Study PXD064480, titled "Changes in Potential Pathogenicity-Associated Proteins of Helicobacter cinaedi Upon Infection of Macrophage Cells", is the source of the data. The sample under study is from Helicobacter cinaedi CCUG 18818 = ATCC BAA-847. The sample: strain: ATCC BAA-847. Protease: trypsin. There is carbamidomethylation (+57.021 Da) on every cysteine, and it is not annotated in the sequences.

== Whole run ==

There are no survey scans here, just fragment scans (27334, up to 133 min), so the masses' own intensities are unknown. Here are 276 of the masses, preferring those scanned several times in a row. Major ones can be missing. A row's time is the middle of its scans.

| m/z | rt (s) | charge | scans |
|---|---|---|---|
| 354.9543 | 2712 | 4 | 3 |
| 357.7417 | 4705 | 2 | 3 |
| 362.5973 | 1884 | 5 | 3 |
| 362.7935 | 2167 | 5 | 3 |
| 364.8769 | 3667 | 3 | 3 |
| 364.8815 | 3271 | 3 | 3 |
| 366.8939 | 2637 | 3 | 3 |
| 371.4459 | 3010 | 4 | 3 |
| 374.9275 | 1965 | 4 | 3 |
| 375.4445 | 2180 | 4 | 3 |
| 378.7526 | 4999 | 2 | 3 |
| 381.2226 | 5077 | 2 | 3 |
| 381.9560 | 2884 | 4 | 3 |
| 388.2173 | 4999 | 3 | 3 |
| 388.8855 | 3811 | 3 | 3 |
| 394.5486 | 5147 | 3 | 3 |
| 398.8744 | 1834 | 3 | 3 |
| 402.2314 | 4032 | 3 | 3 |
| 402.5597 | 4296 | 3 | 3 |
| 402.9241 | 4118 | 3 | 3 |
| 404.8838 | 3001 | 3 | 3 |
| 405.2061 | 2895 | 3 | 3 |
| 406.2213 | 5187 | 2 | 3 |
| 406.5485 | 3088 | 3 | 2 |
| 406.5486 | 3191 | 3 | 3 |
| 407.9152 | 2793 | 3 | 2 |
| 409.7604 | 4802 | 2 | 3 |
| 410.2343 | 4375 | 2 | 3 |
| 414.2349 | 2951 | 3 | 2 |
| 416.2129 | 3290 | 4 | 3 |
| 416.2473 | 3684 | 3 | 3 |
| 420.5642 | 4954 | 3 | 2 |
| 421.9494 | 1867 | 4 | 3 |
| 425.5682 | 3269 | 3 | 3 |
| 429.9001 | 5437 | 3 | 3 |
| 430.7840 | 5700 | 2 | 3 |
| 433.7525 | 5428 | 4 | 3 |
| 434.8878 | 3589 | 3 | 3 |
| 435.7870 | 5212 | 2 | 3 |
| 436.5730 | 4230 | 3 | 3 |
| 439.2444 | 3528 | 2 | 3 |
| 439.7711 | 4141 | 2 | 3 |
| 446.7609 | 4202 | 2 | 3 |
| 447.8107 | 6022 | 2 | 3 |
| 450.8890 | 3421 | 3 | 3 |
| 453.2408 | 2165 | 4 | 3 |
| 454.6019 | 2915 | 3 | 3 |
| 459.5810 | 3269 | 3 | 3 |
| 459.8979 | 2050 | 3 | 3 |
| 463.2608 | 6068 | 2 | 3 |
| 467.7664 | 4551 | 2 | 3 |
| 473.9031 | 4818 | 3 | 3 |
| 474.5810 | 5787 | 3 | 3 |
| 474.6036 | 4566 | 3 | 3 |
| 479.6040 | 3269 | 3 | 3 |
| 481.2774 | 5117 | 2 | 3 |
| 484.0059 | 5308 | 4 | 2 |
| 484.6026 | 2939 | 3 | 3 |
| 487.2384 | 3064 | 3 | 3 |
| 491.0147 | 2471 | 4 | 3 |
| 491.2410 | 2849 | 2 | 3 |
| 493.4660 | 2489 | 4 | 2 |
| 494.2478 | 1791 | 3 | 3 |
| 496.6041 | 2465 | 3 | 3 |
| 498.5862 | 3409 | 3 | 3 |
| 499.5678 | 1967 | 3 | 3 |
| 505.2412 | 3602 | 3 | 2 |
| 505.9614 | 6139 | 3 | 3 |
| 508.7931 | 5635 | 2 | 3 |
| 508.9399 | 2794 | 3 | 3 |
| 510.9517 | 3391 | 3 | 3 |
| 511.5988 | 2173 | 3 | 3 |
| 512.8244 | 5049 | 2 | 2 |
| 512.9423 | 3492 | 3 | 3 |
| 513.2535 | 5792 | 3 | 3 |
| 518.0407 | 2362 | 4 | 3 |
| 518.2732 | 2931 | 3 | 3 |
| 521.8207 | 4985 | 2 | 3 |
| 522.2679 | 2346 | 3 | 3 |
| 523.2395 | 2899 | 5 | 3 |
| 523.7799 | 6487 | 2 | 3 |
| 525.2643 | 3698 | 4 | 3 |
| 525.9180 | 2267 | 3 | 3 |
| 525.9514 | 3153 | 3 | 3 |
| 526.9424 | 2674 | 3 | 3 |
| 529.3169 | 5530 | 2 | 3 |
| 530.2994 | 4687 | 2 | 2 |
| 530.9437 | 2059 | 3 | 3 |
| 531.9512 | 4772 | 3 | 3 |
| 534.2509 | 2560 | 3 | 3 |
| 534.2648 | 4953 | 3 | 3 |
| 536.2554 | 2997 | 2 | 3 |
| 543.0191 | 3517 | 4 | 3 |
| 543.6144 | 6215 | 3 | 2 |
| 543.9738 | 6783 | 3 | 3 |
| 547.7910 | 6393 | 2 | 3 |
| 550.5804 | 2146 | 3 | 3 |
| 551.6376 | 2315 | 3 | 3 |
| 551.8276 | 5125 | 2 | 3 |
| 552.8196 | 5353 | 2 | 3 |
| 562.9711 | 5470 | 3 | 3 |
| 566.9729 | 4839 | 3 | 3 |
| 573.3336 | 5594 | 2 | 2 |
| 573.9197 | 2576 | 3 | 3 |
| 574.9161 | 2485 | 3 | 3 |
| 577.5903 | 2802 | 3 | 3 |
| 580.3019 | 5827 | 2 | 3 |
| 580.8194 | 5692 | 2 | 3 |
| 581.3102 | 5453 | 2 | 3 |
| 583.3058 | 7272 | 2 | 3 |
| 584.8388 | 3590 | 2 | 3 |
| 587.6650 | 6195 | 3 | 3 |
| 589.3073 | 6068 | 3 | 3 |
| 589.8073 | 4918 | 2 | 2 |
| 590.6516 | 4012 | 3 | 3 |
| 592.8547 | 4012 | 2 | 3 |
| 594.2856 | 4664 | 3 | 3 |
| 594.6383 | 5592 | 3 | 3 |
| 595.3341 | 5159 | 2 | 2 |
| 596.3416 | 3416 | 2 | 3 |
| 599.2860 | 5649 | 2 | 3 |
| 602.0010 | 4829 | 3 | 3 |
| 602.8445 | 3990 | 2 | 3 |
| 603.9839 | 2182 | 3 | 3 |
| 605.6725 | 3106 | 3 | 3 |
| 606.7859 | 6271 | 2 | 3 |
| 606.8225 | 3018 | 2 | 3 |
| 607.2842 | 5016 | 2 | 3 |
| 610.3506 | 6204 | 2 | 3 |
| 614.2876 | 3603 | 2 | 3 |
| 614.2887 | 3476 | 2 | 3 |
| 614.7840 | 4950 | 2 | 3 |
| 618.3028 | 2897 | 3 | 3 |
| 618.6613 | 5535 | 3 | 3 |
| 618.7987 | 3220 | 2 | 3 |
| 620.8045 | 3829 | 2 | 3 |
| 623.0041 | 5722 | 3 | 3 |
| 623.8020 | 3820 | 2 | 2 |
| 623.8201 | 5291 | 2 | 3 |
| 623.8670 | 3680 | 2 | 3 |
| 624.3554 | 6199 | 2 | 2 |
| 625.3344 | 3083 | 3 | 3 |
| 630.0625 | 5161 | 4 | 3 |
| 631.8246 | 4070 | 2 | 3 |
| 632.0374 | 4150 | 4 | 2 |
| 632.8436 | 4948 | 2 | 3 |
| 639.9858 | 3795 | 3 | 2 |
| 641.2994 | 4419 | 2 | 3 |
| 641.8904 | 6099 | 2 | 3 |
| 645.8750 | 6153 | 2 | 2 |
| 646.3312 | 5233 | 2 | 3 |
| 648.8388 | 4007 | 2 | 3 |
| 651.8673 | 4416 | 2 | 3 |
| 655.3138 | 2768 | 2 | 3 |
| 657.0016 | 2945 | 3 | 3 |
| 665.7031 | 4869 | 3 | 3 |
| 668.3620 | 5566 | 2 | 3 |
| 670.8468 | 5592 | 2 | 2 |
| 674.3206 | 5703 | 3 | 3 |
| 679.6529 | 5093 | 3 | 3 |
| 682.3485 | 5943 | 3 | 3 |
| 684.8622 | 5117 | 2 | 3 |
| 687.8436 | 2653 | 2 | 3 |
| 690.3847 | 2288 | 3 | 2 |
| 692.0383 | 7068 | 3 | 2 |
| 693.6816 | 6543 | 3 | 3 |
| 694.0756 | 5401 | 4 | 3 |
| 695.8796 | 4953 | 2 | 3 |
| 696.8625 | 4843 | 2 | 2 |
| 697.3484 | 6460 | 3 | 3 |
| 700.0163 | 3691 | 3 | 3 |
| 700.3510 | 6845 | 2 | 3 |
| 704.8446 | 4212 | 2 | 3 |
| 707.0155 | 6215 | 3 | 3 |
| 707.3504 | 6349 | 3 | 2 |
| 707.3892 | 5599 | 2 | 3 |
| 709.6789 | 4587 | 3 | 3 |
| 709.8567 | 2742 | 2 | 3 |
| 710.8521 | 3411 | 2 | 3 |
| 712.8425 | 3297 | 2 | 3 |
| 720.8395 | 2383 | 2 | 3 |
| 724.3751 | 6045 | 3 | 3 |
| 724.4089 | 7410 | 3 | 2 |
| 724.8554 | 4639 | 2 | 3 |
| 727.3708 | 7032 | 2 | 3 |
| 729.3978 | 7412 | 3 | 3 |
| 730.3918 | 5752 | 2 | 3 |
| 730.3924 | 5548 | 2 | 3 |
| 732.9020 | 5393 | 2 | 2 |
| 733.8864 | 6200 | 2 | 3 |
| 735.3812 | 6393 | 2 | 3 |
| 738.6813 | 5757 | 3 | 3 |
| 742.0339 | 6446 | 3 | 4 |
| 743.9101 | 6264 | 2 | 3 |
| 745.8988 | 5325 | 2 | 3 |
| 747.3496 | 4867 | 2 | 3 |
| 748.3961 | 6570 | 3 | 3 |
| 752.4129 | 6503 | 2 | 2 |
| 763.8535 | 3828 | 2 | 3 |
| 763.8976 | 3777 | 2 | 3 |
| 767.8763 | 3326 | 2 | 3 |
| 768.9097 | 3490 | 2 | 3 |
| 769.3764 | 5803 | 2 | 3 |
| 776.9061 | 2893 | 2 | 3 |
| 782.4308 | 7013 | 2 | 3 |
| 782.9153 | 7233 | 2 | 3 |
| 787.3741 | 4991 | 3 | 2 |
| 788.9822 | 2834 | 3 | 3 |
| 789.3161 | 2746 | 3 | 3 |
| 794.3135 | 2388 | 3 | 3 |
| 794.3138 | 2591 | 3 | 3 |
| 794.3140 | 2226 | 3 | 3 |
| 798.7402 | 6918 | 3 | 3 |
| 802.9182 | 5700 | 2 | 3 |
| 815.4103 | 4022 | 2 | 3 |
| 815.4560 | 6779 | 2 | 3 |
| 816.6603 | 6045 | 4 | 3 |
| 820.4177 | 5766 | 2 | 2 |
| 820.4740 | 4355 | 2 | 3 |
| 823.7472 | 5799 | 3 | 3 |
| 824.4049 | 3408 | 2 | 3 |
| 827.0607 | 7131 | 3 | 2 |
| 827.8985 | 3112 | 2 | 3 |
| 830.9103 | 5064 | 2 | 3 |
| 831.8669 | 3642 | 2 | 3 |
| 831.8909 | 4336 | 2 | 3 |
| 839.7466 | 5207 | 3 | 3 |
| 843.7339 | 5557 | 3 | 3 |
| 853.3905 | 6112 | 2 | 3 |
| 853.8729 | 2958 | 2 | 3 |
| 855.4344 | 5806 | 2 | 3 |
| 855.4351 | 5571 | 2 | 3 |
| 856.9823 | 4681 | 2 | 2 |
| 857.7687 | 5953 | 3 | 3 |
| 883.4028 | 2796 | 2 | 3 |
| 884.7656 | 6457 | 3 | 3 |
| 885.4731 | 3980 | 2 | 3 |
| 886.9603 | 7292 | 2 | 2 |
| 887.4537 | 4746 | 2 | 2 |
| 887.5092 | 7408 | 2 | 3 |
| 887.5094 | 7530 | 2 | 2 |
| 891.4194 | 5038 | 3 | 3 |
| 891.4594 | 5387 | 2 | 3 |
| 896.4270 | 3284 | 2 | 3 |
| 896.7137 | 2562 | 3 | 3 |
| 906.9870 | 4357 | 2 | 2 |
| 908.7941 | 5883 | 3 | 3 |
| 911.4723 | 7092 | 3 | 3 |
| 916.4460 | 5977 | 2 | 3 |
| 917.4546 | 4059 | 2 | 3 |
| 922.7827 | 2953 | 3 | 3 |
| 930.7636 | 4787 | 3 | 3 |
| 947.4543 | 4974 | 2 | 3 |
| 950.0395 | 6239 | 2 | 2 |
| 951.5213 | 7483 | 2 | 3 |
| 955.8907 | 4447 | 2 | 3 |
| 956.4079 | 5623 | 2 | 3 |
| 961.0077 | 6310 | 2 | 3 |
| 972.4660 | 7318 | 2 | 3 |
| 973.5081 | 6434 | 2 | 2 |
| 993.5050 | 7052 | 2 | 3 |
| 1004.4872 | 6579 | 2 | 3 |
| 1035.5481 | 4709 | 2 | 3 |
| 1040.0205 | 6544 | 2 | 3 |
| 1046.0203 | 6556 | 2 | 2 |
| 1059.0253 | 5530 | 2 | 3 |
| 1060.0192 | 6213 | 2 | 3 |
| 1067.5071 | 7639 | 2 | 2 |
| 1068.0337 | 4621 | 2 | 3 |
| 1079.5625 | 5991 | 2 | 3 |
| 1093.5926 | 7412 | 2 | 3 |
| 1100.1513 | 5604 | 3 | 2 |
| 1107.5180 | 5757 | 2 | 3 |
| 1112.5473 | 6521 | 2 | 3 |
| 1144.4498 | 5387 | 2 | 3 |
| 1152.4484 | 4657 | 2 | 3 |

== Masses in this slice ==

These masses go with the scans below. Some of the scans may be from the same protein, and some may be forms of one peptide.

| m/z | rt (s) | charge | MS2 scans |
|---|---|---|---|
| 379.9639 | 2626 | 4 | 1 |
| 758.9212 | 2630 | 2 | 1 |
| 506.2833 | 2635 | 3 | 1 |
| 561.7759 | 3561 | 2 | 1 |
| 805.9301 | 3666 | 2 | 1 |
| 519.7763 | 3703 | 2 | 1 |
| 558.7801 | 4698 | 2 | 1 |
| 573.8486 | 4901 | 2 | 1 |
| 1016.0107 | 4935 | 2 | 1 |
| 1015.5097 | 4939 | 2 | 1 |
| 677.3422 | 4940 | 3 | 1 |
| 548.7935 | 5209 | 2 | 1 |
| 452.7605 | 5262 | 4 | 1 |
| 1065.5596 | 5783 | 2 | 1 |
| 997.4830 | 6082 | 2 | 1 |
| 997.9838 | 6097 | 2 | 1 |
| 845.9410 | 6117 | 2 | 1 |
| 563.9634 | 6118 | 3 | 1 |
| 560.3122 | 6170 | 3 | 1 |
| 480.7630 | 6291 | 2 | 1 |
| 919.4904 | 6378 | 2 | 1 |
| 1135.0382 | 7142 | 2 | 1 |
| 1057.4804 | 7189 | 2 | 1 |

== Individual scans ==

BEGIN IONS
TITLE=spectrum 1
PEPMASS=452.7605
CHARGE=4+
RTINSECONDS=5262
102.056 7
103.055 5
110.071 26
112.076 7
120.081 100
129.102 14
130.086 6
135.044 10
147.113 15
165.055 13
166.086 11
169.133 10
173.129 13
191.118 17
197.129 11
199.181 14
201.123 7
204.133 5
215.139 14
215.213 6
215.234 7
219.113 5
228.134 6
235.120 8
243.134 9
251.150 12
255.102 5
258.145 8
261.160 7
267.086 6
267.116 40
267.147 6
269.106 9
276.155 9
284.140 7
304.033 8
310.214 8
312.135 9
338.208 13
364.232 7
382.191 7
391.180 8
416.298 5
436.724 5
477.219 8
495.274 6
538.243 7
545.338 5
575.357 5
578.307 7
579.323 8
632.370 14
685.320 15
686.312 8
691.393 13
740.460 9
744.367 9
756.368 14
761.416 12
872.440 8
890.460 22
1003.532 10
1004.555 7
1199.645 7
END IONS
Annotation: 110.071 is imm(H) | 890.460 is y7 | 147.113 is y1 | 199.181 is a2 | 129.102 is y1-H2O | 632.370 is y5 | 761.416 is y6 | 1003.532 is y8 | 310.214 is int(PVI) | 579.323 is b10-H2O^2 | 872.440 is y7-H2O | 364.232 is int(ILH) | 1199.645 is y10 | 382.191 is int(LHM) | 102.056 is imm(E) | 130.086 is y1-NH3 | 495.274 is int(ILHM) | 545.338 is y4 | 436.724 is y7-H2O^2 | 416.298 is y3
Likeliest peptide: IILHMPVIEESELRK at M+1 (99%)
From: Outer membrane protein assembly factor BamA (yaeT, A0AAI8MKR9)

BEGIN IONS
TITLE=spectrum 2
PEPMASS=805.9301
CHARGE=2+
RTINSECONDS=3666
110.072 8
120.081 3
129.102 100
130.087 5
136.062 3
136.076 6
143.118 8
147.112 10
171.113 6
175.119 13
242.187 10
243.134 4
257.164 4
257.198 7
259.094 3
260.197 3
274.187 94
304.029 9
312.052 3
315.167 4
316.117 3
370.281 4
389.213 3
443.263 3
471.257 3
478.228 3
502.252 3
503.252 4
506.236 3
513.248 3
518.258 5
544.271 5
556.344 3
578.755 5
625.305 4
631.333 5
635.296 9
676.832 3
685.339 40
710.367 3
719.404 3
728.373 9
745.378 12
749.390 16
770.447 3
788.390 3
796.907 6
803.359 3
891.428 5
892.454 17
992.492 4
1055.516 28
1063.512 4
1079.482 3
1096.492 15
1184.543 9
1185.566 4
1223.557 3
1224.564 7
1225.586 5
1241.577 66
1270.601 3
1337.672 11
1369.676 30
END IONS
Annotation: 274.187 is y2 | 1241.577 is y10 | 685.339 is y11^2 | 1369.676 is y11 | 1055.516 is y8 | 892.454 is y7 | 749.390 is y12^2 | 175.119 is y1 | 745.378 is y6 | 1337.672 is b11 | 242.187 is b2 | 1184.543 is y9 | 1224.564 is y10-NH3 | 257.198 is int(KK) | 136.076 is imm(Y) | 631.333 is y5 | 518.258 is y4 | 243.134 is int(IE) | 257.164 is y2-NH3 | 370.281 is b3 | 315.167 is int(KGE) | 719.404 is b6 | 389.213 is y3 | 478.228 is int(KGEY) | 1223.557 is y10-H2O | 120.081 is imm(F) | 443.263 is int(KKGE) | 710.367 is b12-NH3^2 | 676.832 is y11-NH3^2 | 556.344 is b5
Likeliest peptide: IKKGEYFNIEDVR (99%)
From: Outer membrane protein assembly factor BamA (yaeT, A0AAI8MKR9)

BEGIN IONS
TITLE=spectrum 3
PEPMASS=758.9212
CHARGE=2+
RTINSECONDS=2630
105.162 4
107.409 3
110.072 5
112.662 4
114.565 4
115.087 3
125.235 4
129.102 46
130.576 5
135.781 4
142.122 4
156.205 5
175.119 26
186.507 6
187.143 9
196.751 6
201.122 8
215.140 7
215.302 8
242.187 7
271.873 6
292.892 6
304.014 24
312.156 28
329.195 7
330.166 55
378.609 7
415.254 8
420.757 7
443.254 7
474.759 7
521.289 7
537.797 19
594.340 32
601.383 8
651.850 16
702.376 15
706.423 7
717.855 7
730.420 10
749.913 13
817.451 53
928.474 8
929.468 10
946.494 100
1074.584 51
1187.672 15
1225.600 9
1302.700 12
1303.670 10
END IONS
Annotation: 946.494 is y8 | 330.166 is b3 | 817.451 is y7 | 1074.584 is y9 | 594.340 is y10^2 | 312.156 is b3-H2O | 175.119 is y1 | 537.797 is y9^2 | 651.850 is y11^2 | 702.376 is y12^2 | 1187.672 is y10 | 749.913 is precursor-H2O^2 | 1302.700 is y11 | 730.420 is y6 | 929.468 is y8-NH3 | 187.143 is a2 | 415.254 is a4 | 601.383 is y5 | 215.140 is b2 | 242.187 is int(LK) | 443.254 is b4
Likeliest peptide: LTDLKESENALKR (99%)
From: Outer membrane protein assembly factor BamA (yaeT, A0AAI8MKR9)

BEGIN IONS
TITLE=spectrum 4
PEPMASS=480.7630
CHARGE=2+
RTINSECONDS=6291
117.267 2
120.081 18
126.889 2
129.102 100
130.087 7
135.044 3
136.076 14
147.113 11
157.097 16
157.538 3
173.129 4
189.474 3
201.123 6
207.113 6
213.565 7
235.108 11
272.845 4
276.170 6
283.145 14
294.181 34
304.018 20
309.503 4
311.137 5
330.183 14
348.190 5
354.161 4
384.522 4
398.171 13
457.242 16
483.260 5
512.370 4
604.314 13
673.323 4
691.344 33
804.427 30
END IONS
Annotation: 129.102 is a2 | 294.181 is y2 | 691.344 is y5 | 804.427 is y6 | 120.081 is imm(F) | 457.242 is y3 | 157.097 is b2 | 283.145 is int(FY-CO) | 136.076 is imm(Y) | 330.183 is int(LSF-H2O) | 604.314 is y4 | 398.171 is int(SFY) | 147.113 is y1 | 235.108 is int(SF) | 130.087 is y1-NH3 | 201.123 is int(LS) | 276.170 is y2-H2O | 207.113 is int(SF-CO) | 311.137 is int(FY) | 348.190 is int(LSF) | 173.129 is int(LS-CO)
Likeliest peptide: GVLSFYFK (99%)
From: Outer membrane protein assembly factor BamA (yaeT, A0AAI8MKR9)

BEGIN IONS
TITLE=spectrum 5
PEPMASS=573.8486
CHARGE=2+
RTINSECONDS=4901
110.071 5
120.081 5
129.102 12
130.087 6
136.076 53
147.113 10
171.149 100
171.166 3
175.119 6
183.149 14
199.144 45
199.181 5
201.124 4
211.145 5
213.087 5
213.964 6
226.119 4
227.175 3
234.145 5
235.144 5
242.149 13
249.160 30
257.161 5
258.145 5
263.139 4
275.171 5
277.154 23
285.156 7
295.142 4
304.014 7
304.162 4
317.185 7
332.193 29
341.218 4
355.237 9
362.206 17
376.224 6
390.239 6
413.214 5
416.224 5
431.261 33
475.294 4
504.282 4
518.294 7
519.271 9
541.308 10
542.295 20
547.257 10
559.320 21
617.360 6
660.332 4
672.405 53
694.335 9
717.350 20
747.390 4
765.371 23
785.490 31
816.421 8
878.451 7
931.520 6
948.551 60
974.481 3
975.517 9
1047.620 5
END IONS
Annotation: 171.149 is a2 | 948.551 is y8 | 136.076 is imm(Y) | 672.405 is y6 | 199.144 is b2 | 431.261 is y4 | 785.490 is y7 | 249.160 is int(YL-CO) | 332.193 is y3 | 277.154 is int(YL) | 559.320 is y5 | 542.295 is y5-NH3 | 362.206 is b3 | 242.149 is int(IQ) | 129.102 is y1-H2O | 147.113 is y1 | 355.237 is int(LIQ) | 518.294 is int(YLIQ) | 285.156 is int(QVG) | 376.224 is int(VYL) | 130.087 is y1-NH3 | 390.239 is int(YLI) | 931.520 is y8-NH3 | 413.214 is int(QVGQ) | 235.144 is int(VY-CO) | 1047.620 is y9 | 275.171 is y2 | 257.161 is y2-H2O | 199.181 is int(LI-CO) | 258.145 is y2-NH3 | 263.139 is int(VY) | 475.294 is b4 | 341.218 is int(IQV) | 227.175 is int(LI)
Likeliest peptide: VVYLIQVGQK (99%)
From: Outer membrane protein assembly factor BamA (yaeT, A0AAI8MKR9)

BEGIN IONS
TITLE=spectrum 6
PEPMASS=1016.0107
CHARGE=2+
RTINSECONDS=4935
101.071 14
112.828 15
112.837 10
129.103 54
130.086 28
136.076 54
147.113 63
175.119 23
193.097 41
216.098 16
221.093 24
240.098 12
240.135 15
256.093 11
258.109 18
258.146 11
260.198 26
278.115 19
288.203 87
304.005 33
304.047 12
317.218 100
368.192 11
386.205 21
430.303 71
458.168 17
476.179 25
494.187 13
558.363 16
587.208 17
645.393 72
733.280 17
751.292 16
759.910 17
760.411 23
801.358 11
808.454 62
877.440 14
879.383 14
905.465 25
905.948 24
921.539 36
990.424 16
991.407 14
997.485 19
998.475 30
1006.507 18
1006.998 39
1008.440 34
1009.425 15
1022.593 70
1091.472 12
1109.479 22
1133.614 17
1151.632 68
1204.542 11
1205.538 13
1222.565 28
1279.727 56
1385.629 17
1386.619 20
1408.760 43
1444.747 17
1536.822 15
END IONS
Annotation: 317.218 is y3 | 645.393 is y6 | 430.303 is y4 | 1022.593 is y9 | 1151.632 is y10 | 147.113 is y1 | 808.454 is y7 | 1279.727 is y11 | 129.103 is y1-H2O | 136.076 is imm(Y) | 1408.760 is y12 | 193.097 is a2 | 1006.998 is precursor-NH3^2 | 921.539 is y8 | 1008.440 is b9 | 130.086 is y1-NH3 | 1222.565 is b11 | 260.198 is y2 | 905.465 is y16^2 | 476.179 is b5-H2O | 221.093 is b2 | 760.411 is y13-NH3^2 | 1109.479 is b10 | 386.205 is int(QEK) | 278.115 is b3 | 1006.507 is precursor-H2O^2 | 258.109 is int(EQ) | 1385.629 is b12 | 759.910 is y13-H2O^2 | 733.280 is b7-H2O | 1133.614 is y10-H2O | 990.424 is b9-H2O | 558.363 is y5 | 216.098 is int(SQ) | 751.292 is b7 | 240.135 is int(EK-H2O) | 1536.822 is y13 | 879.383 is b8 | 101.071 is imm(Q) | 991.407 is b9-NH3 | 1205.538 is b11-NH3 | 494.187 is b5 | 240.098 is int(EQ-H2O) | 1091.472 is b10-H2O | 368.192 is int(QEK-H2O) | 1204.542 is b11-H2O | 258.146 is int(EK)
Likeliest peptide: GYGSEQEKETLYSQLGIK at M+1 (99%)
From: Outer membrane protein assembly factor BamA (yaeT, A0AAI8MKR9)

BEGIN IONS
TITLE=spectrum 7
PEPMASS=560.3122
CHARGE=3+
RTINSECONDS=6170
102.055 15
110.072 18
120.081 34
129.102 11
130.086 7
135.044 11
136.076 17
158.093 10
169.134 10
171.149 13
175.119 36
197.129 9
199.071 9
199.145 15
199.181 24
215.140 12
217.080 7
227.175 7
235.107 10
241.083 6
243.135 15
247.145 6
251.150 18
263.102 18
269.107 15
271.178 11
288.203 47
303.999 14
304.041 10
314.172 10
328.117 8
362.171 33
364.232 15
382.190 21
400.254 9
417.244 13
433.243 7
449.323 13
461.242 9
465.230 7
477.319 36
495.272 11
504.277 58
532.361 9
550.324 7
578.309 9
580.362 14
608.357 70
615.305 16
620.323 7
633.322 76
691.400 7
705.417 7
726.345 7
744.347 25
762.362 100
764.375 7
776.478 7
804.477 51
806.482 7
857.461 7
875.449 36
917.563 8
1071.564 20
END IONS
Annotation: 762.362 is y6 | 633.322 is y5 | 608.357 is b5 | 504.277 is y4 | 804.477 is b7 | 288.203 is y2 | 477.319 is b4 | 175.119 is y1 | 875.449 is y7 | 744.347 is y6-H2O | 199.181 is a2 | 382.190 is int(LHM) | 1071.564 is y9 | 251.150 is int(LH) | 110.072 is imm(H) | 615.305 is y5-H2O | 364.232 is int(ILH) | 269.107 is int(HM) | 102.055 is imm(E) | 243.135 is int(IE) | 580.362 is a5 | 417.244 is y3 | 449.323 is a4 | 215.140 is int(IE-CO) | 271.178 is y2-NH3 | 495.272 is int(ILHM) | 169.134 is int(PV-CO) | 158.093 is y1-NH3 | 199.071 is int(ES-H2O) | 197.129 is int(PV) | 917.563 is b8 | 217.080 is int(ES) | 227.175 is b2 | 465.230 is int(HMPV) | 705.417 is b6
Likeliest peptide: IILHMPVIEESELR (99%)
From: Outer membrane protein assembly factor BamA (yaeT, A0AAI8MKR9)

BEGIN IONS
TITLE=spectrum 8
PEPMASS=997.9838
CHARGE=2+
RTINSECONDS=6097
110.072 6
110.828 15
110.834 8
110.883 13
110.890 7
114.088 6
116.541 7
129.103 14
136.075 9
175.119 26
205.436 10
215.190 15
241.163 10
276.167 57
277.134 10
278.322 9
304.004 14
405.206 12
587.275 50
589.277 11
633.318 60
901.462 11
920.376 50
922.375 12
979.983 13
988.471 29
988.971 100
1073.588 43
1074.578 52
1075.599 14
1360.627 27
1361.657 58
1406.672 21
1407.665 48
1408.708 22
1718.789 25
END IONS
Annotation: 988.971 is precursor-NH3^2+i | 633.318 is y5 | 276.167 is y2 | 587.275 is b5 | 920.376 is b8 | 1407.665 is y12+i | 1073.588 is y9 | 988.471 is precursor-NH3^2 | 1360.627 is b12 | 175.119 is y1 | 1406.672 is y12 | 405.206 is y3
Likeliest peptide: RVSEDSMDLLVDVEETR at M+2 (90%)
From: Outer membrane protein assembly factor BamA (yaeT, A0AAI8MKR9)

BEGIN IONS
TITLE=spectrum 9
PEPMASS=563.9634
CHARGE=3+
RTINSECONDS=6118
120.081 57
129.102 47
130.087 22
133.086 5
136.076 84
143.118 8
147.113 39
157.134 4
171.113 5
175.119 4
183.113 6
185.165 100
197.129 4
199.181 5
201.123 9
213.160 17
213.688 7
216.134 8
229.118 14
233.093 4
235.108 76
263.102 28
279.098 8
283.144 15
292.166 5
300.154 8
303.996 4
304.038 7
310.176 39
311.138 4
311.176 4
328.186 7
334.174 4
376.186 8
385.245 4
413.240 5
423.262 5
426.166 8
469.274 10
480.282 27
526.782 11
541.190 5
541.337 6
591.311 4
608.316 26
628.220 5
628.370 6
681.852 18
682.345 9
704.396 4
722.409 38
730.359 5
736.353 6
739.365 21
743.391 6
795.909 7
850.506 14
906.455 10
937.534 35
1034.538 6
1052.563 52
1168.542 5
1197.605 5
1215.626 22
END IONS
Annotation: 185.165 is a2 | 136.076 is imm(Y) | 235.108 is int(DF-CO) | 120.081 is imm(F) | 1052.563 is y9 | 129.102 is y1-H2O | 310.176 is y2 | 147.113 is y1 | 722.409 is y6 | 937.534 is y8 | 263.102 is int(DF) | 480.282 is y4 | 608.316 is y10^2 | 130.087 is y1-NH3 | 1215.626 is y10 | 739.365 is y12^2 | 681.852 is y11^2 | 213.160 is b2 | 283.144 is int(FY-CO) | 229.118 is int(LD) | 850.506 is y7 | 526.782 is y9^2 | 469.274 is y8^2 | 682.345 is b12-NH3^2 | 201.123 is int(LD-CO) | 300.154 is int(LEG) | 376.186 is int(LDF) | 426.166 is int(DFY) | 279.098 is int(YD) | 143.118 is int(GL-CO) | 216.134 is int(SK) | 795.909 is y13^2 | 328.186 is b3 | 423.262 is y3 | 541.190 is int(DFYD) | 730.359 is y12-H2O^2 | 1197.605 is y10-H2O | 292.166 is y2-H2O | 413.240 is int(LEGL) | 171.113 is int(GL) | 591.311 is y5-H2O | 704.396 is y6-H2O | 311.138 is int(FY) | 334.174 is int(GLY)
Likeliest peptide: VLDFYDSKLEGLYK (99%)
From: Outer membrane protein assembly factor BamA (yaeT, A0AAI8MKR9)

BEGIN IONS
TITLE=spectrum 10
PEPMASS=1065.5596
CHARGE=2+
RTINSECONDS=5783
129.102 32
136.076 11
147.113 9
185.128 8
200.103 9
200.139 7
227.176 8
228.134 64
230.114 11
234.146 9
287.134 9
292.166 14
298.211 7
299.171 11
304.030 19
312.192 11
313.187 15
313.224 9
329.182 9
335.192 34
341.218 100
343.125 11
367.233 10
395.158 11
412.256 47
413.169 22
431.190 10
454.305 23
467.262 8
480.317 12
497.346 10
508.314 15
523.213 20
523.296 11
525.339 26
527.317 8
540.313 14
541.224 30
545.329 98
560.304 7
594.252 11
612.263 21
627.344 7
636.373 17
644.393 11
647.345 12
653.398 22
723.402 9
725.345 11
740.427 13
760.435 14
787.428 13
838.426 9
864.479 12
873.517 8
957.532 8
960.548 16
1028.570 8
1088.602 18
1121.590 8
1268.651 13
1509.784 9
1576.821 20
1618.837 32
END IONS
Annotation: 341.218 is int(VGAI) | 545.329 is y5 | 228.134 is int(VGA) | 335.192 is y3 | 129.102 is y1-H2O | 292.166 is b2 | 1268.651 is y11 | 864.479 is y8 | 644.393 is y6 | 136.076 is imm(Y) | 312.192 is int(PIT) | 234.146 is y2 | 1509.784 is y14 | 147.113 is y1 | 527.317 is y5-H2O | 1121.590 is y10
Likeliest peptide: YKTQ[Deamidated]VGAIFEQGYVPITSK (85%) or something else (15%)
From: Outer membrane protein assembly factor BamA (yaeT, A0AAI8MKR9)

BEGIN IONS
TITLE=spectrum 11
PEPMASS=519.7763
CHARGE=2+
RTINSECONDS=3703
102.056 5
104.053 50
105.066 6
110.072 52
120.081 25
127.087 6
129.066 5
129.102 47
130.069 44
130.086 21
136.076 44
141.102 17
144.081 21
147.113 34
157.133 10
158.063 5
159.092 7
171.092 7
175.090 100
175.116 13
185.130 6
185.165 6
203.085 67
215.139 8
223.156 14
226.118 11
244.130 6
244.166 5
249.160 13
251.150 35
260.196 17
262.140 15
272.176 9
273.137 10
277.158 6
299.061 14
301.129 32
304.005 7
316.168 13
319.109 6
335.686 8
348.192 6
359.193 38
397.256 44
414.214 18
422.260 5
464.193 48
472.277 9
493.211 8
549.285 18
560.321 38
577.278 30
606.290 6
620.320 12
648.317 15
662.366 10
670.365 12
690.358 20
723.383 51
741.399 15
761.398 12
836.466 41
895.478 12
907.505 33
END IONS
Annotation: 175.090 is a2 | 203.085 is b2 | 110.072 is imm(H) | 723.383 is y5 | 104.053 is imm(M) | 464.193 is int(YYH) | 129.102 is y1-H2O | 136.076 is imm(Y) | 397.256 is y3 | 836.466 is y6 | 560.321 is y4 | 251.150 is int(HL) | 147.113 is y1 | 907.505 is y7 | 301.129 is int(YH) | 577.278 is int(LYYH) | 130.086 is y1-NH3 | 414.214 is int(YHL) | 260.196 is y2 | 223.156 is int(HL-CO) | 316.168 is b3 | 273.137 is int(YH-CO) | 157.133 is int(AL-CO) | 348.192 is int(ALY) | 185.130 is int(AL)
Likeliest peptide: MALYYHLK (99%)
From: Outer membrane protein assembly factor BamA (yaeT, A0AAI8MKR9)

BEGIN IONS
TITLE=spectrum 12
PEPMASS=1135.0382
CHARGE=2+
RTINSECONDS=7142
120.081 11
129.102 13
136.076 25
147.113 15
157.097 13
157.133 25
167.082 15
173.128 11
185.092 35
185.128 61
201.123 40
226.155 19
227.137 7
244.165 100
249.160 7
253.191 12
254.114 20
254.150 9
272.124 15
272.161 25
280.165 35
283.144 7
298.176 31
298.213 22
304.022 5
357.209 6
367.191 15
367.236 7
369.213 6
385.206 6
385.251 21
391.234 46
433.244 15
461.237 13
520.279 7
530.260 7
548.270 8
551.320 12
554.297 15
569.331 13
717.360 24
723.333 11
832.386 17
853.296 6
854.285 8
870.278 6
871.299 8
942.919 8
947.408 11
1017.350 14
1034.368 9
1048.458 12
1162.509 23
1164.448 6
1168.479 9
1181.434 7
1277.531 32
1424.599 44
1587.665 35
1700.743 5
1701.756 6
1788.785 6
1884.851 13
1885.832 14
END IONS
Annotation: 244.165 is y2 | 185.128 is b2 | 391.234 is y3 | 1424.599 is y11 | 201.123 is int(IS) | 185.092 is int(SP) | 1587.665 is y12 | 280.165 is int(ISP-H2O) | 1277.531 is y10 | 298.176 is int(ISP) | 272.161 is int(AIS) | 136.076 is imm(Y) | 157.133 is a2 | 717.360 is y5 | 1162.509 is y9 | 298.213 is b3 | 254.114 is int(SPS-H2O) | 226.155 is y2-H2O | 832.386 is y6 | 554.297 is y4 | 167.082 is int(SP-H2O) | 147.113 is y1 | 272.124 is int(SPS) | 157.097 is int(SP-CO) | 461.237 is int(PSLY) | 129.102 is y1-H2O | 569.331 is b6 | 551.320 is b6-H2O | 1048.458 is y8 | 947.408 is y7 | 723.333 is int(PSLYFD) | 173.128 is int(IS-CO) | 120.081 is imm(F) | 254.150 is int(AIS-H2O) | 942.919 is y15^2 | 367.236 is b4-H2O | 227.137 is y2-NH3 | 1701.756 is y13+i | 385.206 is int(ISPS) | 369.213 is int(AISP) | 1700.743 is y13
Likeliest peptide: LAISPSLYFDNTDDYYFPK (99%)
From: Outer membrane protein assembly factor BamA (yaeT, A0AAI8MKR9)

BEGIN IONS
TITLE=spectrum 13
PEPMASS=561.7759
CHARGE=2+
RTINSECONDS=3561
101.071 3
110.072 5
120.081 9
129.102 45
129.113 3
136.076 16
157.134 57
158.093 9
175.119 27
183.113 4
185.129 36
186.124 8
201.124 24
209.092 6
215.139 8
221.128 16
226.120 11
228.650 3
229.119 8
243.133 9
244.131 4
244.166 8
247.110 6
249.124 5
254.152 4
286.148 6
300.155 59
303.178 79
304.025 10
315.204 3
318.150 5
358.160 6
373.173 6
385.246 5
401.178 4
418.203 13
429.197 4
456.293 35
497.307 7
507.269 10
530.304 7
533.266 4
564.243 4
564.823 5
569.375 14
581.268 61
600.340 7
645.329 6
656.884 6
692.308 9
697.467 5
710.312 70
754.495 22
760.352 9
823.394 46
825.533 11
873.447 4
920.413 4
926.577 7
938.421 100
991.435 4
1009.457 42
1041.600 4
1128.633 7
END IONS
Annotation: 938.421 is y8 | 303.178 is y3 | 710.312 is y6 | 581.268 is y5 | 300.155 is b3 | 157.134 is a2 | 823.394 is y7 | 1009.457 is y9 | 185.129 is b2 | 175.119 is y1 | 201.124 is int(DL-CO) | 136.076 is imm(Y) | 418.203 is y4 | 243.133 is int(LE) | 158.093 is y1-NH3 | 215.139 is int(LE-CO) | 229.119 is int(DL) | 358.160 is int(DLE) | 286.148 is y3-NH3 | 920.413 is y8-H2O | 564.243 is y5-NH3 | 401.178 is y4-NH3 | 429.197 is int(ADLE) | 129.113 is imm(R)
Likeliest peptide: LADLEYDGAR (99%)
From: Outer membrane protein assembly factor BamA (yaeT, A0AAI8MKR9)
Further peaks fit a co-eluting peptide: DKELASDTAGKLPAIR, 3+, precursor 562.31. Ions: 244.131 is b2 | 373.173 is b3 | 456.293 is y4 | 569.375 is y5 | 754.495 is y7 | 825.533 is y8 | 926.577 is y9 | 1041.600 is y10 | 1128.633 is y11

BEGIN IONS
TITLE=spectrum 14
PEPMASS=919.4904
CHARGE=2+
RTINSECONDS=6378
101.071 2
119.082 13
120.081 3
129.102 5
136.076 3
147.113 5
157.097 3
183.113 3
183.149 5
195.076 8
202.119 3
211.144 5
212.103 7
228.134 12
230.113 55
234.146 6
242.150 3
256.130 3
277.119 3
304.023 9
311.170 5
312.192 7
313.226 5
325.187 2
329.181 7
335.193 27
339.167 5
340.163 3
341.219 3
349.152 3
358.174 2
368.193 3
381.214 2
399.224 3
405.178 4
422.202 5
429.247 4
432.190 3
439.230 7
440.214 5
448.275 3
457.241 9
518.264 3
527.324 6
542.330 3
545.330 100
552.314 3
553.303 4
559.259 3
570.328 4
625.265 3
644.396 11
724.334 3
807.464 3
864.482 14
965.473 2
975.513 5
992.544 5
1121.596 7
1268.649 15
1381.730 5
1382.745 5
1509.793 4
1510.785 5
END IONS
Compared with scan 10, the neutral mass is about 292.14 Da lighter. Shared peaks include scan 10's y2, y3, y5, y6, y8, y10, y11 and y14.
Annotation: 545.330 is y5 | 230.113 is b2 | 335.193 is y3 | 1268.649 is y11 | 864.482 is y8 | 228.134 is int(QV) | 644.396 is y6 | 457.241 is b5 | 312.192 is int(PIT) | 329.181 is b3 | 212.103 is b2-H2O | 1121.596 is y10 | 439.230 is b5-H2O | 234.146 is y2 | 527.324 is y5-H2O | 992.544 is y9 | 147.113 is y1 | 183.149 is int(PI-CO) | 440.214 is b5-NH3 | 1510.785 is y14+i | 129.102 is y1-H2O | 311.170 is b3-H2O | 211.144 is int(PI) | 1382.745 is y12+i | 975.513 is y9-NH3 | 1381.730 is y12 | 570.328 is b6 | 405.178 is int(FEQ) | 429.247 is a5 | 553.303 is b6-NH3 | 1509.793 is y14 | 277.119 is int(FE) | 552.314 is b6-H2O | 242.150 is int(GAI) | 120.081 is imm(F) | 341.219 is int(VGAI) | 448.275 is y4 | 807.464 is y7 | 368.193 is b4-H2O | 202.119 is a2 | 399.224 is int(PITS) | 136.076 is imm(Y) | 349.152 is int(QGY) | 518.264 is int(IFEQ) | 542.330 is a6 | 157.097 is int(VG) | 101.071 is imm(Q)
Likeliest peptide: TQVGAIFEQGYVPITSK (99%)
From: Outer membrane protein assembly factor BamA (yaeT, A0AAI8MKR9)

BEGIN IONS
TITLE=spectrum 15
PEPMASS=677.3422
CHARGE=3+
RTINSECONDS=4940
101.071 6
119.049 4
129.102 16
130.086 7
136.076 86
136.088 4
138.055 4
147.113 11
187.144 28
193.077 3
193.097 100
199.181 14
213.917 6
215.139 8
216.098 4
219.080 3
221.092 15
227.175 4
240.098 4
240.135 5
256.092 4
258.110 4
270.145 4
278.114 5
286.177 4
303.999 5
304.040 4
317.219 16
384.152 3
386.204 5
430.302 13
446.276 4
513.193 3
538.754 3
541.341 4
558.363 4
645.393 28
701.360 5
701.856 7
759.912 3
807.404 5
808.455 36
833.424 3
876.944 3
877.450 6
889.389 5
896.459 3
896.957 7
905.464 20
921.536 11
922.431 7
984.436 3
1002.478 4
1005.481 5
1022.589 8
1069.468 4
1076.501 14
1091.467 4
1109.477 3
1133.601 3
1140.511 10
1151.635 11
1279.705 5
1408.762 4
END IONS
Annotation: 193.097 is a2 | 136.076 is imm(Y) | 808.455 is y7 | 645.393 is y6 | 905.464 is y16^2 | 317.219 is y3 | 129.102 is y1-H2O | 221.092 is b2 | 430.302 is y4 | 1151.635 is y10 | 921.536 is y8 | 147.113 is y1 | 1022.589 is y9 | 896.957 is y16-NH3^2 | 130.086 is y1-NH3 | 877.450 is y15^2+i | 101.071 is imm(Q) | 386.204 is int(QEK) | 278.114 is b3 | 240.098 is int(EQ-H2O) | 1091.467 is b10-H2O | 558.363 is y5 | 541.341 is y5-NH3 | 258.110 is int(EQ) | 216.098 is int(SQ) | 1408.762 is y12 | 896.459 is y16-H2O^2 | 1109.477 is b10 | 876.944 is y15^2 | 759.912 is y13-H2O^2
Likeliest peptide: GYGSEQEKETLYSQLGIK (99%)
From: Outer membrane protein assembly factor BamA (yaeT, A0AAI8MKR9)
Further peaks fit a co-eluting peptide: TIAM[Oxidation]DMTEGLTR, 2+, precursor 677.82. Ions: 215.139 is b2 | 286.177 is b3 | 807.404 is y7 | 922.431 is y8 | 1069.468 is y9

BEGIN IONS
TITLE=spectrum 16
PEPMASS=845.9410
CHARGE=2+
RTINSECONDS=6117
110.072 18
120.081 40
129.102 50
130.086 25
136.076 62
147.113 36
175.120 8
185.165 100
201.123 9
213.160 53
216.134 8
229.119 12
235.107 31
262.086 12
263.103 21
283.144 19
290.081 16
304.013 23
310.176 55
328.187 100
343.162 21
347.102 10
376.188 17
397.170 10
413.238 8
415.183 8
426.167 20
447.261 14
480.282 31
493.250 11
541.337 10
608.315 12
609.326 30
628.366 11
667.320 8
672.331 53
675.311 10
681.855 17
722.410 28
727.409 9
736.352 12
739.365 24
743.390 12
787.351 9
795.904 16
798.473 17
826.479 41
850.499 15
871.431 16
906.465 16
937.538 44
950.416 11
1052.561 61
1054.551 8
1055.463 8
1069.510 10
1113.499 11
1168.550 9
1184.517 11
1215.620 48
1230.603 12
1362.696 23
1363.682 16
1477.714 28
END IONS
Annotation: 185.165 is a2 | 328.187 is b3 | 136.076 is imm(Y) | 1052.561 is y9 | 310.176 is y2 | 213.160 is b2 | 129.102 is y1-H2O | 1215.620 is y10 | 937.538 is y8 | 120.081 is imm(F) | 147.113 is y1 | 235.107 is int(DF-CO) | 480.282 is y4 | 609.326 is y5 | 722.410 is y6 | 1477.714 is y12 | 130.086 is y1-NH3 | 739.365 is y12^2 | 1362.696 is y11 | 263.103 is int(DF) | 426.167 is int(DFY) | 681.855 is y11^2 | 376.188 is int(LDF) | 795.904 is y13^2 | 1363.682 is b12-NH3 | 850.499 is y7 | 608.315 is y10^2 | 229.119 is int(LD) | 201.123 is int(LD-CO) | 413.238 is int(LEGL) | 216.134 is int(SK)
Likeliest peptide: VLDFYDSKLEGLYK at M+1 (99%)
From: Outer membrane protein assembly factor BamA (yaeT, A0AAI8MKR9)

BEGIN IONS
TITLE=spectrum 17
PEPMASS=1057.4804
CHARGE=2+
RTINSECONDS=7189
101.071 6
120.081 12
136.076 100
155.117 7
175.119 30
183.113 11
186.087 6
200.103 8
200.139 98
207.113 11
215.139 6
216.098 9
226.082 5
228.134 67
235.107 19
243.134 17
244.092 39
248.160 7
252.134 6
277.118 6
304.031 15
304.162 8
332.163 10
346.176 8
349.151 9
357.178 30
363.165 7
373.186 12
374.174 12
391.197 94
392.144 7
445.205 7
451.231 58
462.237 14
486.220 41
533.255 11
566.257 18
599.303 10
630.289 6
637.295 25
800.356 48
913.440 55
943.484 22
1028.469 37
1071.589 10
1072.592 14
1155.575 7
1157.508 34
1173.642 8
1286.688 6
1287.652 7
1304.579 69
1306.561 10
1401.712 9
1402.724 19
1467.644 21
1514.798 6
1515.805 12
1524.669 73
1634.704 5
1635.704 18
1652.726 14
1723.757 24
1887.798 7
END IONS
Annotation: 136.076 is imm(Y) | 200.139 is a2 | 391.197 is b3 | 1524.669 is y12 | 1304.579 is y10 | 228.134 is b2 | 451.231 is y3 | 913.440 is y7 | 800.356 is y6 | 1028.469 is y8 | 1157.508 is y9 | 175.119 is y1 | 637.295 is y5 | 1723.757 is y14 | 1467.644 is y11 | 235.107 is int(YA) | 566.257 is y4 | 1635.704 is y13-NH3 | 1652.726 is y13 | 462.237 is b4 | 373.186 is b3-H2O | 374.174 is b3-NH3 | 120.081 is imm(F) | 207.113 is int(YA-CO) | 349.151 is int(QGY) | 304.162 is y2 | 200.103 is int(AQ) | 363.165 is int(YAQ) | 445.205 is b4-NH3 | 392.144 is int(FED) | 101.071 is imm(Q) | 277.118 is int(FE) | 630.289 is b6-NH3 | 186.087 is int(QG) | 1634.704 is y13-H2O
Likeliest peptide: NLYAQGYFEDIYADFER (99%)
From: Outer membrane protein assembly factor BamA (yaeT, A0AAI8MKR9)
Further peaks fit a co-eluting peptide: NELEIINNTPEEILELTK, 2+, precursor 1056.56. Ions: 244.092 is b2 | 248.160 is y2 | 357.178 is b3 | 486.220 is b4 | 599.303 is b5 | 1071.589 is y9 | 1286.688 is y11

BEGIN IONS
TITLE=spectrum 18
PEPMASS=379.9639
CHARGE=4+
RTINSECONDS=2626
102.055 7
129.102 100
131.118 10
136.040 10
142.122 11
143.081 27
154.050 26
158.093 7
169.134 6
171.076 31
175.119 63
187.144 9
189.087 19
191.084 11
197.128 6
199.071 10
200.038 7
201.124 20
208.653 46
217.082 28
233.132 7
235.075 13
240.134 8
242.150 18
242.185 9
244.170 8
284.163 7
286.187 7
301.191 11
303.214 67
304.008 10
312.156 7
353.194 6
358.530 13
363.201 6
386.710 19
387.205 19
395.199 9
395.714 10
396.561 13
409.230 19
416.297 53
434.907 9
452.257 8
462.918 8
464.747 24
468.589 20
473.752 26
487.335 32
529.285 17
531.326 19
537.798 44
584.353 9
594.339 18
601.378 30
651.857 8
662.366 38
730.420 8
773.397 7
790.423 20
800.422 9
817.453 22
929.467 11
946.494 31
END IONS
The same neutral mass as scan 3, in a different charge state and at about the same time. The peaks in common include scan 3's y1, y5, y6, y7, y8, y9^2, y10^2 and y11^2.
Annotation: 303.214 is y2 | 175.119 is y1 | 416.297 is y3 | 208.653 is y3^2 | 537.798 is y9^2 | 487.335 is y4 | 946.494 is y8 | 601.378 is y5 | 217.082 is int(TD) | 473.752 is y8^2 | 464.747 is y8-H2O^2 | 817.453 is y7 | 468.589 is y12^3 | 189.087 is int(TD-CO) | 409.230 is y7^2 | 594.339 is y10^2 | 529.285 is y9-NH3^2 | 396.561 is y10^3 | 929.467 is y8-NH3 | 301.191 is y5^2 | 199.071 is int(TD-H2O) | 242.185 is int(LK) | 187.144 is a2 | 800.422 is y7-NH3 | 434.907 is y11^3 | 584.353 is y5-NH3 | 730.420 is y6 | 244.170 is y4^2 | 651.857 is y11^2 | 286.187 is y2-NH3 | 158.093 is y1-NH3 | 312.156 is b3-H2O | 102.055 is imm(E) | 197.128 is b2-H2O
Likeliest peptide: LTDLKESENALKR (99%)
From: Outer membrane protein assembly factor BamA (yaeT, A0AAI8MKR9)

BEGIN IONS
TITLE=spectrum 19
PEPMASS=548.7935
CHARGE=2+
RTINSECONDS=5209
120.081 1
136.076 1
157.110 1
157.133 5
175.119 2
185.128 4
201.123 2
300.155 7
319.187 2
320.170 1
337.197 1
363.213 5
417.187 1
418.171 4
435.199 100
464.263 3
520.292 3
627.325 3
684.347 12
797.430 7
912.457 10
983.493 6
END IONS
Annotation: 684.347 is y6 | 912.457 is y8 | 797.430 is y7 | 300.155 is b3 | 983.493 is y9 | 157.133 is a2 | 185.128 is b2 | 627.325 is y5 | 464.263 is y4 | 175.119 is y1 | 120.081 is imm(F) | 157.110 is y1-H2O | 136.076 is imm(Y)
Likeliest peptide: IADLGYAFAR (99%)
From: Outer membrane protein assembly factor BamA (yaeT, A0AAI8MKR9)

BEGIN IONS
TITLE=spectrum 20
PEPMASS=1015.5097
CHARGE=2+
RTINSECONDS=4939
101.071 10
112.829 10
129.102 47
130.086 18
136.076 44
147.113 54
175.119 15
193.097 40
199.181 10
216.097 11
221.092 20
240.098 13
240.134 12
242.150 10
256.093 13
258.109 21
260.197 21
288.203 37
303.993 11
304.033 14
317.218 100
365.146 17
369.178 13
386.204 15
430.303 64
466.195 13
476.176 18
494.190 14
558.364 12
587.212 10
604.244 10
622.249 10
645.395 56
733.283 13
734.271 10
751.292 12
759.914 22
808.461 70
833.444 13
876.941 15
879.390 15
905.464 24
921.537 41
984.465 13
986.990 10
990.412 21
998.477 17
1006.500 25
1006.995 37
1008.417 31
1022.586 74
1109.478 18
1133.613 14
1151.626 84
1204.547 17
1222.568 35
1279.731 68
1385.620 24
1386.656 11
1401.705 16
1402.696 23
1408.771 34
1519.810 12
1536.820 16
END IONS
Same neutral mass as scan 15, in a different charge state and at about the same time. Recurring here: scan 15's y6, y7, y8, y9, y10, y12, y15^2 and y16^2.
Annotation: 317.218 is y3 | 1151.626 is y10 | 1022.586 is y9 | 808.461 is y7 | 1279.731 is y11 | 430.303 is y4 | 645.395 is y6 | 147.113 is y1 | 129.102 is y1-H2O | 136.076 is imm(Y) | 921.537 is y8 | 193.097 is a2 | 1006.995 is precursor-NH3^2 | 1222.568 is b11 | 1408.771 is y12 | 1008.417 is b9 | 1006.500 is precursor-H2O^2 | 905.464 is y16^2 | 1385.620 is b12 | 759.914 is y13-H2O^2 | 990.412 is b9-H2O | 258.109 is int(EQ) | 260.197 is y2 | 221.092 is b2 | 1109.478 is b10 | 130.086 is y1-NH3 | 476.176 is b5-H2O | 1204.547 is b11-H2O | 365.146 is b4 | 1536.820 is y13 | 386.204 is int(QEK) | 879.390 is b8 | 876.941 is y15^2 | 494.190 is b5 | 1133.613 is y10-H2O | 733.283 is b7-H2O | 466.195 is a5 | 240.098 is int(EQ-H2O) | 833.444 is y14^2 | 751.292 is b7 | 558.364 is y5 | 1519.810 is y13-NH3 | 216.097 is int(SQ) | 101.071 is imm(Q) | 604.244 is b6-H2O | 734.271 is b7-NH3 | 986.990 is y17^2 | 242.150 is int(QL) | 622.249 is b6
Likeliest peptide: GYGSEQEKETLYSQLGIK (99%)
From: Outer membrane protein assembly factor BamA (yaeT, A0AAI8MKR9)

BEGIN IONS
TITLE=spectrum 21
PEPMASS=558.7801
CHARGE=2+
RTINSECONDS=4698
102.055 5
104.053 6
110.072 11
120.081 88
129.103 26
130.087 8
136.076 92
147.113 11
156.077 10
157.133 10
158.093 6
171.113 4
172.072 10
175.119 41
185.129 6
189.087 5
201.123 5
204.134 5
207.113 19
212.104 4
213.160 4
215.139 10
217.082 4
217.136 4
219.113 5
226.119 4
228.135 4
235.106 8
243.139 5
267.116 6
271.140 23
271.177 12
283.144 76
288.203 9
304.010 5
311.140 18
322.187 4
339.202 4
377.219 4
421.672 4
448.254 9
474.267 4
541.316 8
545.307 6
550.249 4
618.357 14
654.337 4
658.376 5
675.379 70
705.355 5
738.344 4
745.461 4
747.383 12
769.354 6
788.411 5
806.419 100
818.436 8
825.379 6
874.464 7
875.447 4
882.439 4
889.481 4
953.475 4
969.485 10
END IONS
Annotation: 806.419 is y8 | 136.076 is imm(Y) | 120.081 is imm(F) | 283.144 is a2 | 675.379 is y7 | 175.119 is y1 | 311.140 is b2 | 618.357 is y6 | 969.485 is y9 | 448.254 is y4 | 104.053 is imm(M) | 158.093 is y1-NH3 | 201.123 is int(IS) | 788.411 is y8-H2O | 228.135 is int(GGI) | 171.113 is int(GI)
Likeliest peptide: FYMGGISSVR (99%)
From: Outer membrane protein assembly factor BamA (yaeT, A0AAI8MKR9)

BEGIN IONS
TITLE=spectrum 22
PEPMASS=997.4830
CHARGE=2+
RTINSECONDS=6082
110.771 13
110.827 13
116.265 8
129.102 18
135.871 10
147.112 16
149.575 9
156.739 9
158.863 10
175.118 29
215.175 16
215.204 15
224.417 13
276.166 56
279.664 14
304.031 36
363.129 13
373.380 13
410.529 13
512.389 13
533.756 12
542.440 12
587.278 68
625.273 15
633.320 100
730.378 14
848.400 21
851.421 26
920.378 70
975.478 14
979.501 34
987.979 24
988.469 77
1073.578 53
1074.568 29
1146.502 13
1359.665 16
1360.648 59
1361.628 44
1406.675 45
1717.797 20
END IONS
Annotation: 633.320 is y5 | 988.469 is precursor-NH3^2 | 920.378 is b8 | 587.278 is b5 | 1360.648 is b12 | 276.166 is y2 | 1073.578 is y9 | 1406.675 is y12 | 175.118 is y1 | 987.979 is precursor-H2O^2 | 1717.797 is b15
Likeliest peptide: RVSEDSMDLLVDVEETR at M+1 (90%)
From: Outer membrane protein assembly factor BamA (yaeT, A0AAI8MKR9)

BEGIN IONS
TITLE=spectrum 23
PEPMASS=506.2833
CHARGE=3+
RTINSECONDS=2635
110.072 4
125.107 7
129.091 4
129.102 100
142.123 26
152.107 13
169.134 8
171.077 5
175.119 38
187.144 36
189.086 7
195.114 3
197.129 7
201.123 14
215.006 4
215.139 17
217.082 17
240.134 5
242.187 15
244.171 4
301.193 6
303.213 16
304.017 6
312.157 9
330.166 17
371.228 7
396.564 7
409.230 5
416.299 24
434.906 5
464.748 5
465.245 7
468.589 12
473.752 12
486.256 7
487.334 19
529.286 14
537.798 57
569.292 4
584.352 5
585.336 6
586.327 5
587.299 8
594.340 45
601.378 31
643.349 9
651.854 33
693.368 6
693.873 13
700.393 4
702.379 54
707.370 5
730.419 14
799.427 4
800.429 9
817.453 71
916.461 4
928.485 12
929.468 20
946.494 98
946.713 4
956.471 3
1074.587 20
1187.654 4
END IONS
The same neutral mass as scan 3, in a different charge state and at about the same time. Shared peaks include that scan's y6, y7, y8, y9, y9^2, y10^2, y11^2 and y12^2.
Annotation: 946.494 is y8 | 817.453 is y7 | 537.798 is y9^2 | 702.379 is y12^2 | 594.340 is y10^2 | 175.119 is y1 | 187.144 is a2 | 651.854 is y11^2 | 601.378 is y5 | 416.299 is y3 | 929.468 is y8-NH3 | 1074.587 is y9 | 487.334 is y4 | 215.139 is b2 | 330.166 is b3 | 217.082 is int(TD) | 303.213 is y2 | 242.187 is int(LK) | 529.286 is y9-NH3^2 | 730.419 is y6 | 468.589 is y12^3 | 473.752 is y8^2 | 928.485 is y8-H2O | 312.157 is b3-H2O | 800.429 is y7-NH3 | 371.228 is int(LKE) | 197.129 is b2-H2O | 396.564 is y10^3 | 189.086 is int(TD-CO) | 486.256 is int(DLKE) | 301.193 is y5^2 | 693.368 is y12-H2O^2 | 585.336 is y10-H2O^2 | 464.748 is y8-H2O^2 | 584.352 is y5-NH3 | 434.906 is y11^3 | 409.230 is y7^2 | 244.171 is y4^2 | 916.461 is b8 | 700.393 is b6
Likeliest peptide: LTDLKESENALKR (99%)
From: Outer membrane protein assembly factor BamA (yaeT, A0AAI8MKR9)

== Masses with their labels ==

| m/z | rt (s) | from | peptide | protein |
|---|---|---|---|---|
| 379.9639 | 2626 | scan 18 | LTDLKESENALKR | yaeT |
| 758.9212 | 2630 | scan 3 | LTDLKESENALKR | yaeT |
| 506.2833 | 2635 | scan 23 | LTDLKESENALKR | yaeT |
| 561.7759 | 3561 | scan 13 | LADLEYDGAR | yaeT |
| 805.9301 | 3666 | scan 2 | IKKGEYFNIEDVR | yaeT |
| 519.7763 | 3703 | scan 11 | MALYYHLK | yaeT |
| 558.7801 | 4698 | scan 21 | FYMGGISSVR | yaeT |
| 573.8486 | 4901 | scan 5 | VVYLIQVGQK | yaeT |
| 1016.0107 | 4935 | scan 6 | GYGSEQEKETLYSQLGIK at M+1 | yaeT |
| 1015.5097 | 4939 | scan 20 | GYGSEQEKETLYSQLGIK | yaeT |
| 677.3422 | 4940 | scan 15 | GYGSEQEKETLYSQLGIK | yaeT |
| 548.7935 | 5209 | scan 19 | IADLGYAFAR | yaeT |
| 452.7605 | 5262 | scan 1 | IILHMPVIEESELRK at M+1 | yaeT |
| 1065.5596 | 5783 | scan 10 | YKTQ[Deamidated]VGAIFEQGYVPITSK | yaeT |
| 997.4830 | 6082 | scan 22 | RVSEDSMDLLVDVEETR at M+1 | yaeT |
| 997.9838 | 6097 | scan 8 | RVSEDSMDLLVDVEETR at M+2 | yaeT |
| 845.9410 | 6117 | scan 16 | VLDFYDSKLEGLYK at M+1 | yaeT |
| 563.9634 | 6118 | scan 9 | VLDFYDSKLEGLYK | yaeT |
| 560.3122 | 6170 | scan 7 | IILHMPVIEESELR | yaeT |
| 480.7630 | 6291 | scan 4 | GVLSFYFK | yaeT |
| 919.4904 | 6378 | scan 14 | TQVGAIFEQGYVPITSK | yaeT |
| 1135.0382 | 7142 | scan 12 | LAISPSLYFDNTDDYYFPK | yaeT |
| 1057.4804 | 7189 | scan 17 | NLYAQGYFEDIYADFER | yaeT |

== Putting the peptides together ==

- Scans 1, 2, 3, 4, 5, 6, 7, 8, 9, 10, 11, 12, 13, 14, 15, 16, 17, 18, 19, 20, 21, 22 and 23: 17 peptides of Outer membrane protein assembly factor BamA (yaeT, A0AAI8MKR9). These scans cover residues 60-84, 96-113, 212-221, 269-283, 287-299, 309-318, 334-343, 376-388, 401-417, 526-539, 550-568, 595-602 and 613-641 of its 745 residues.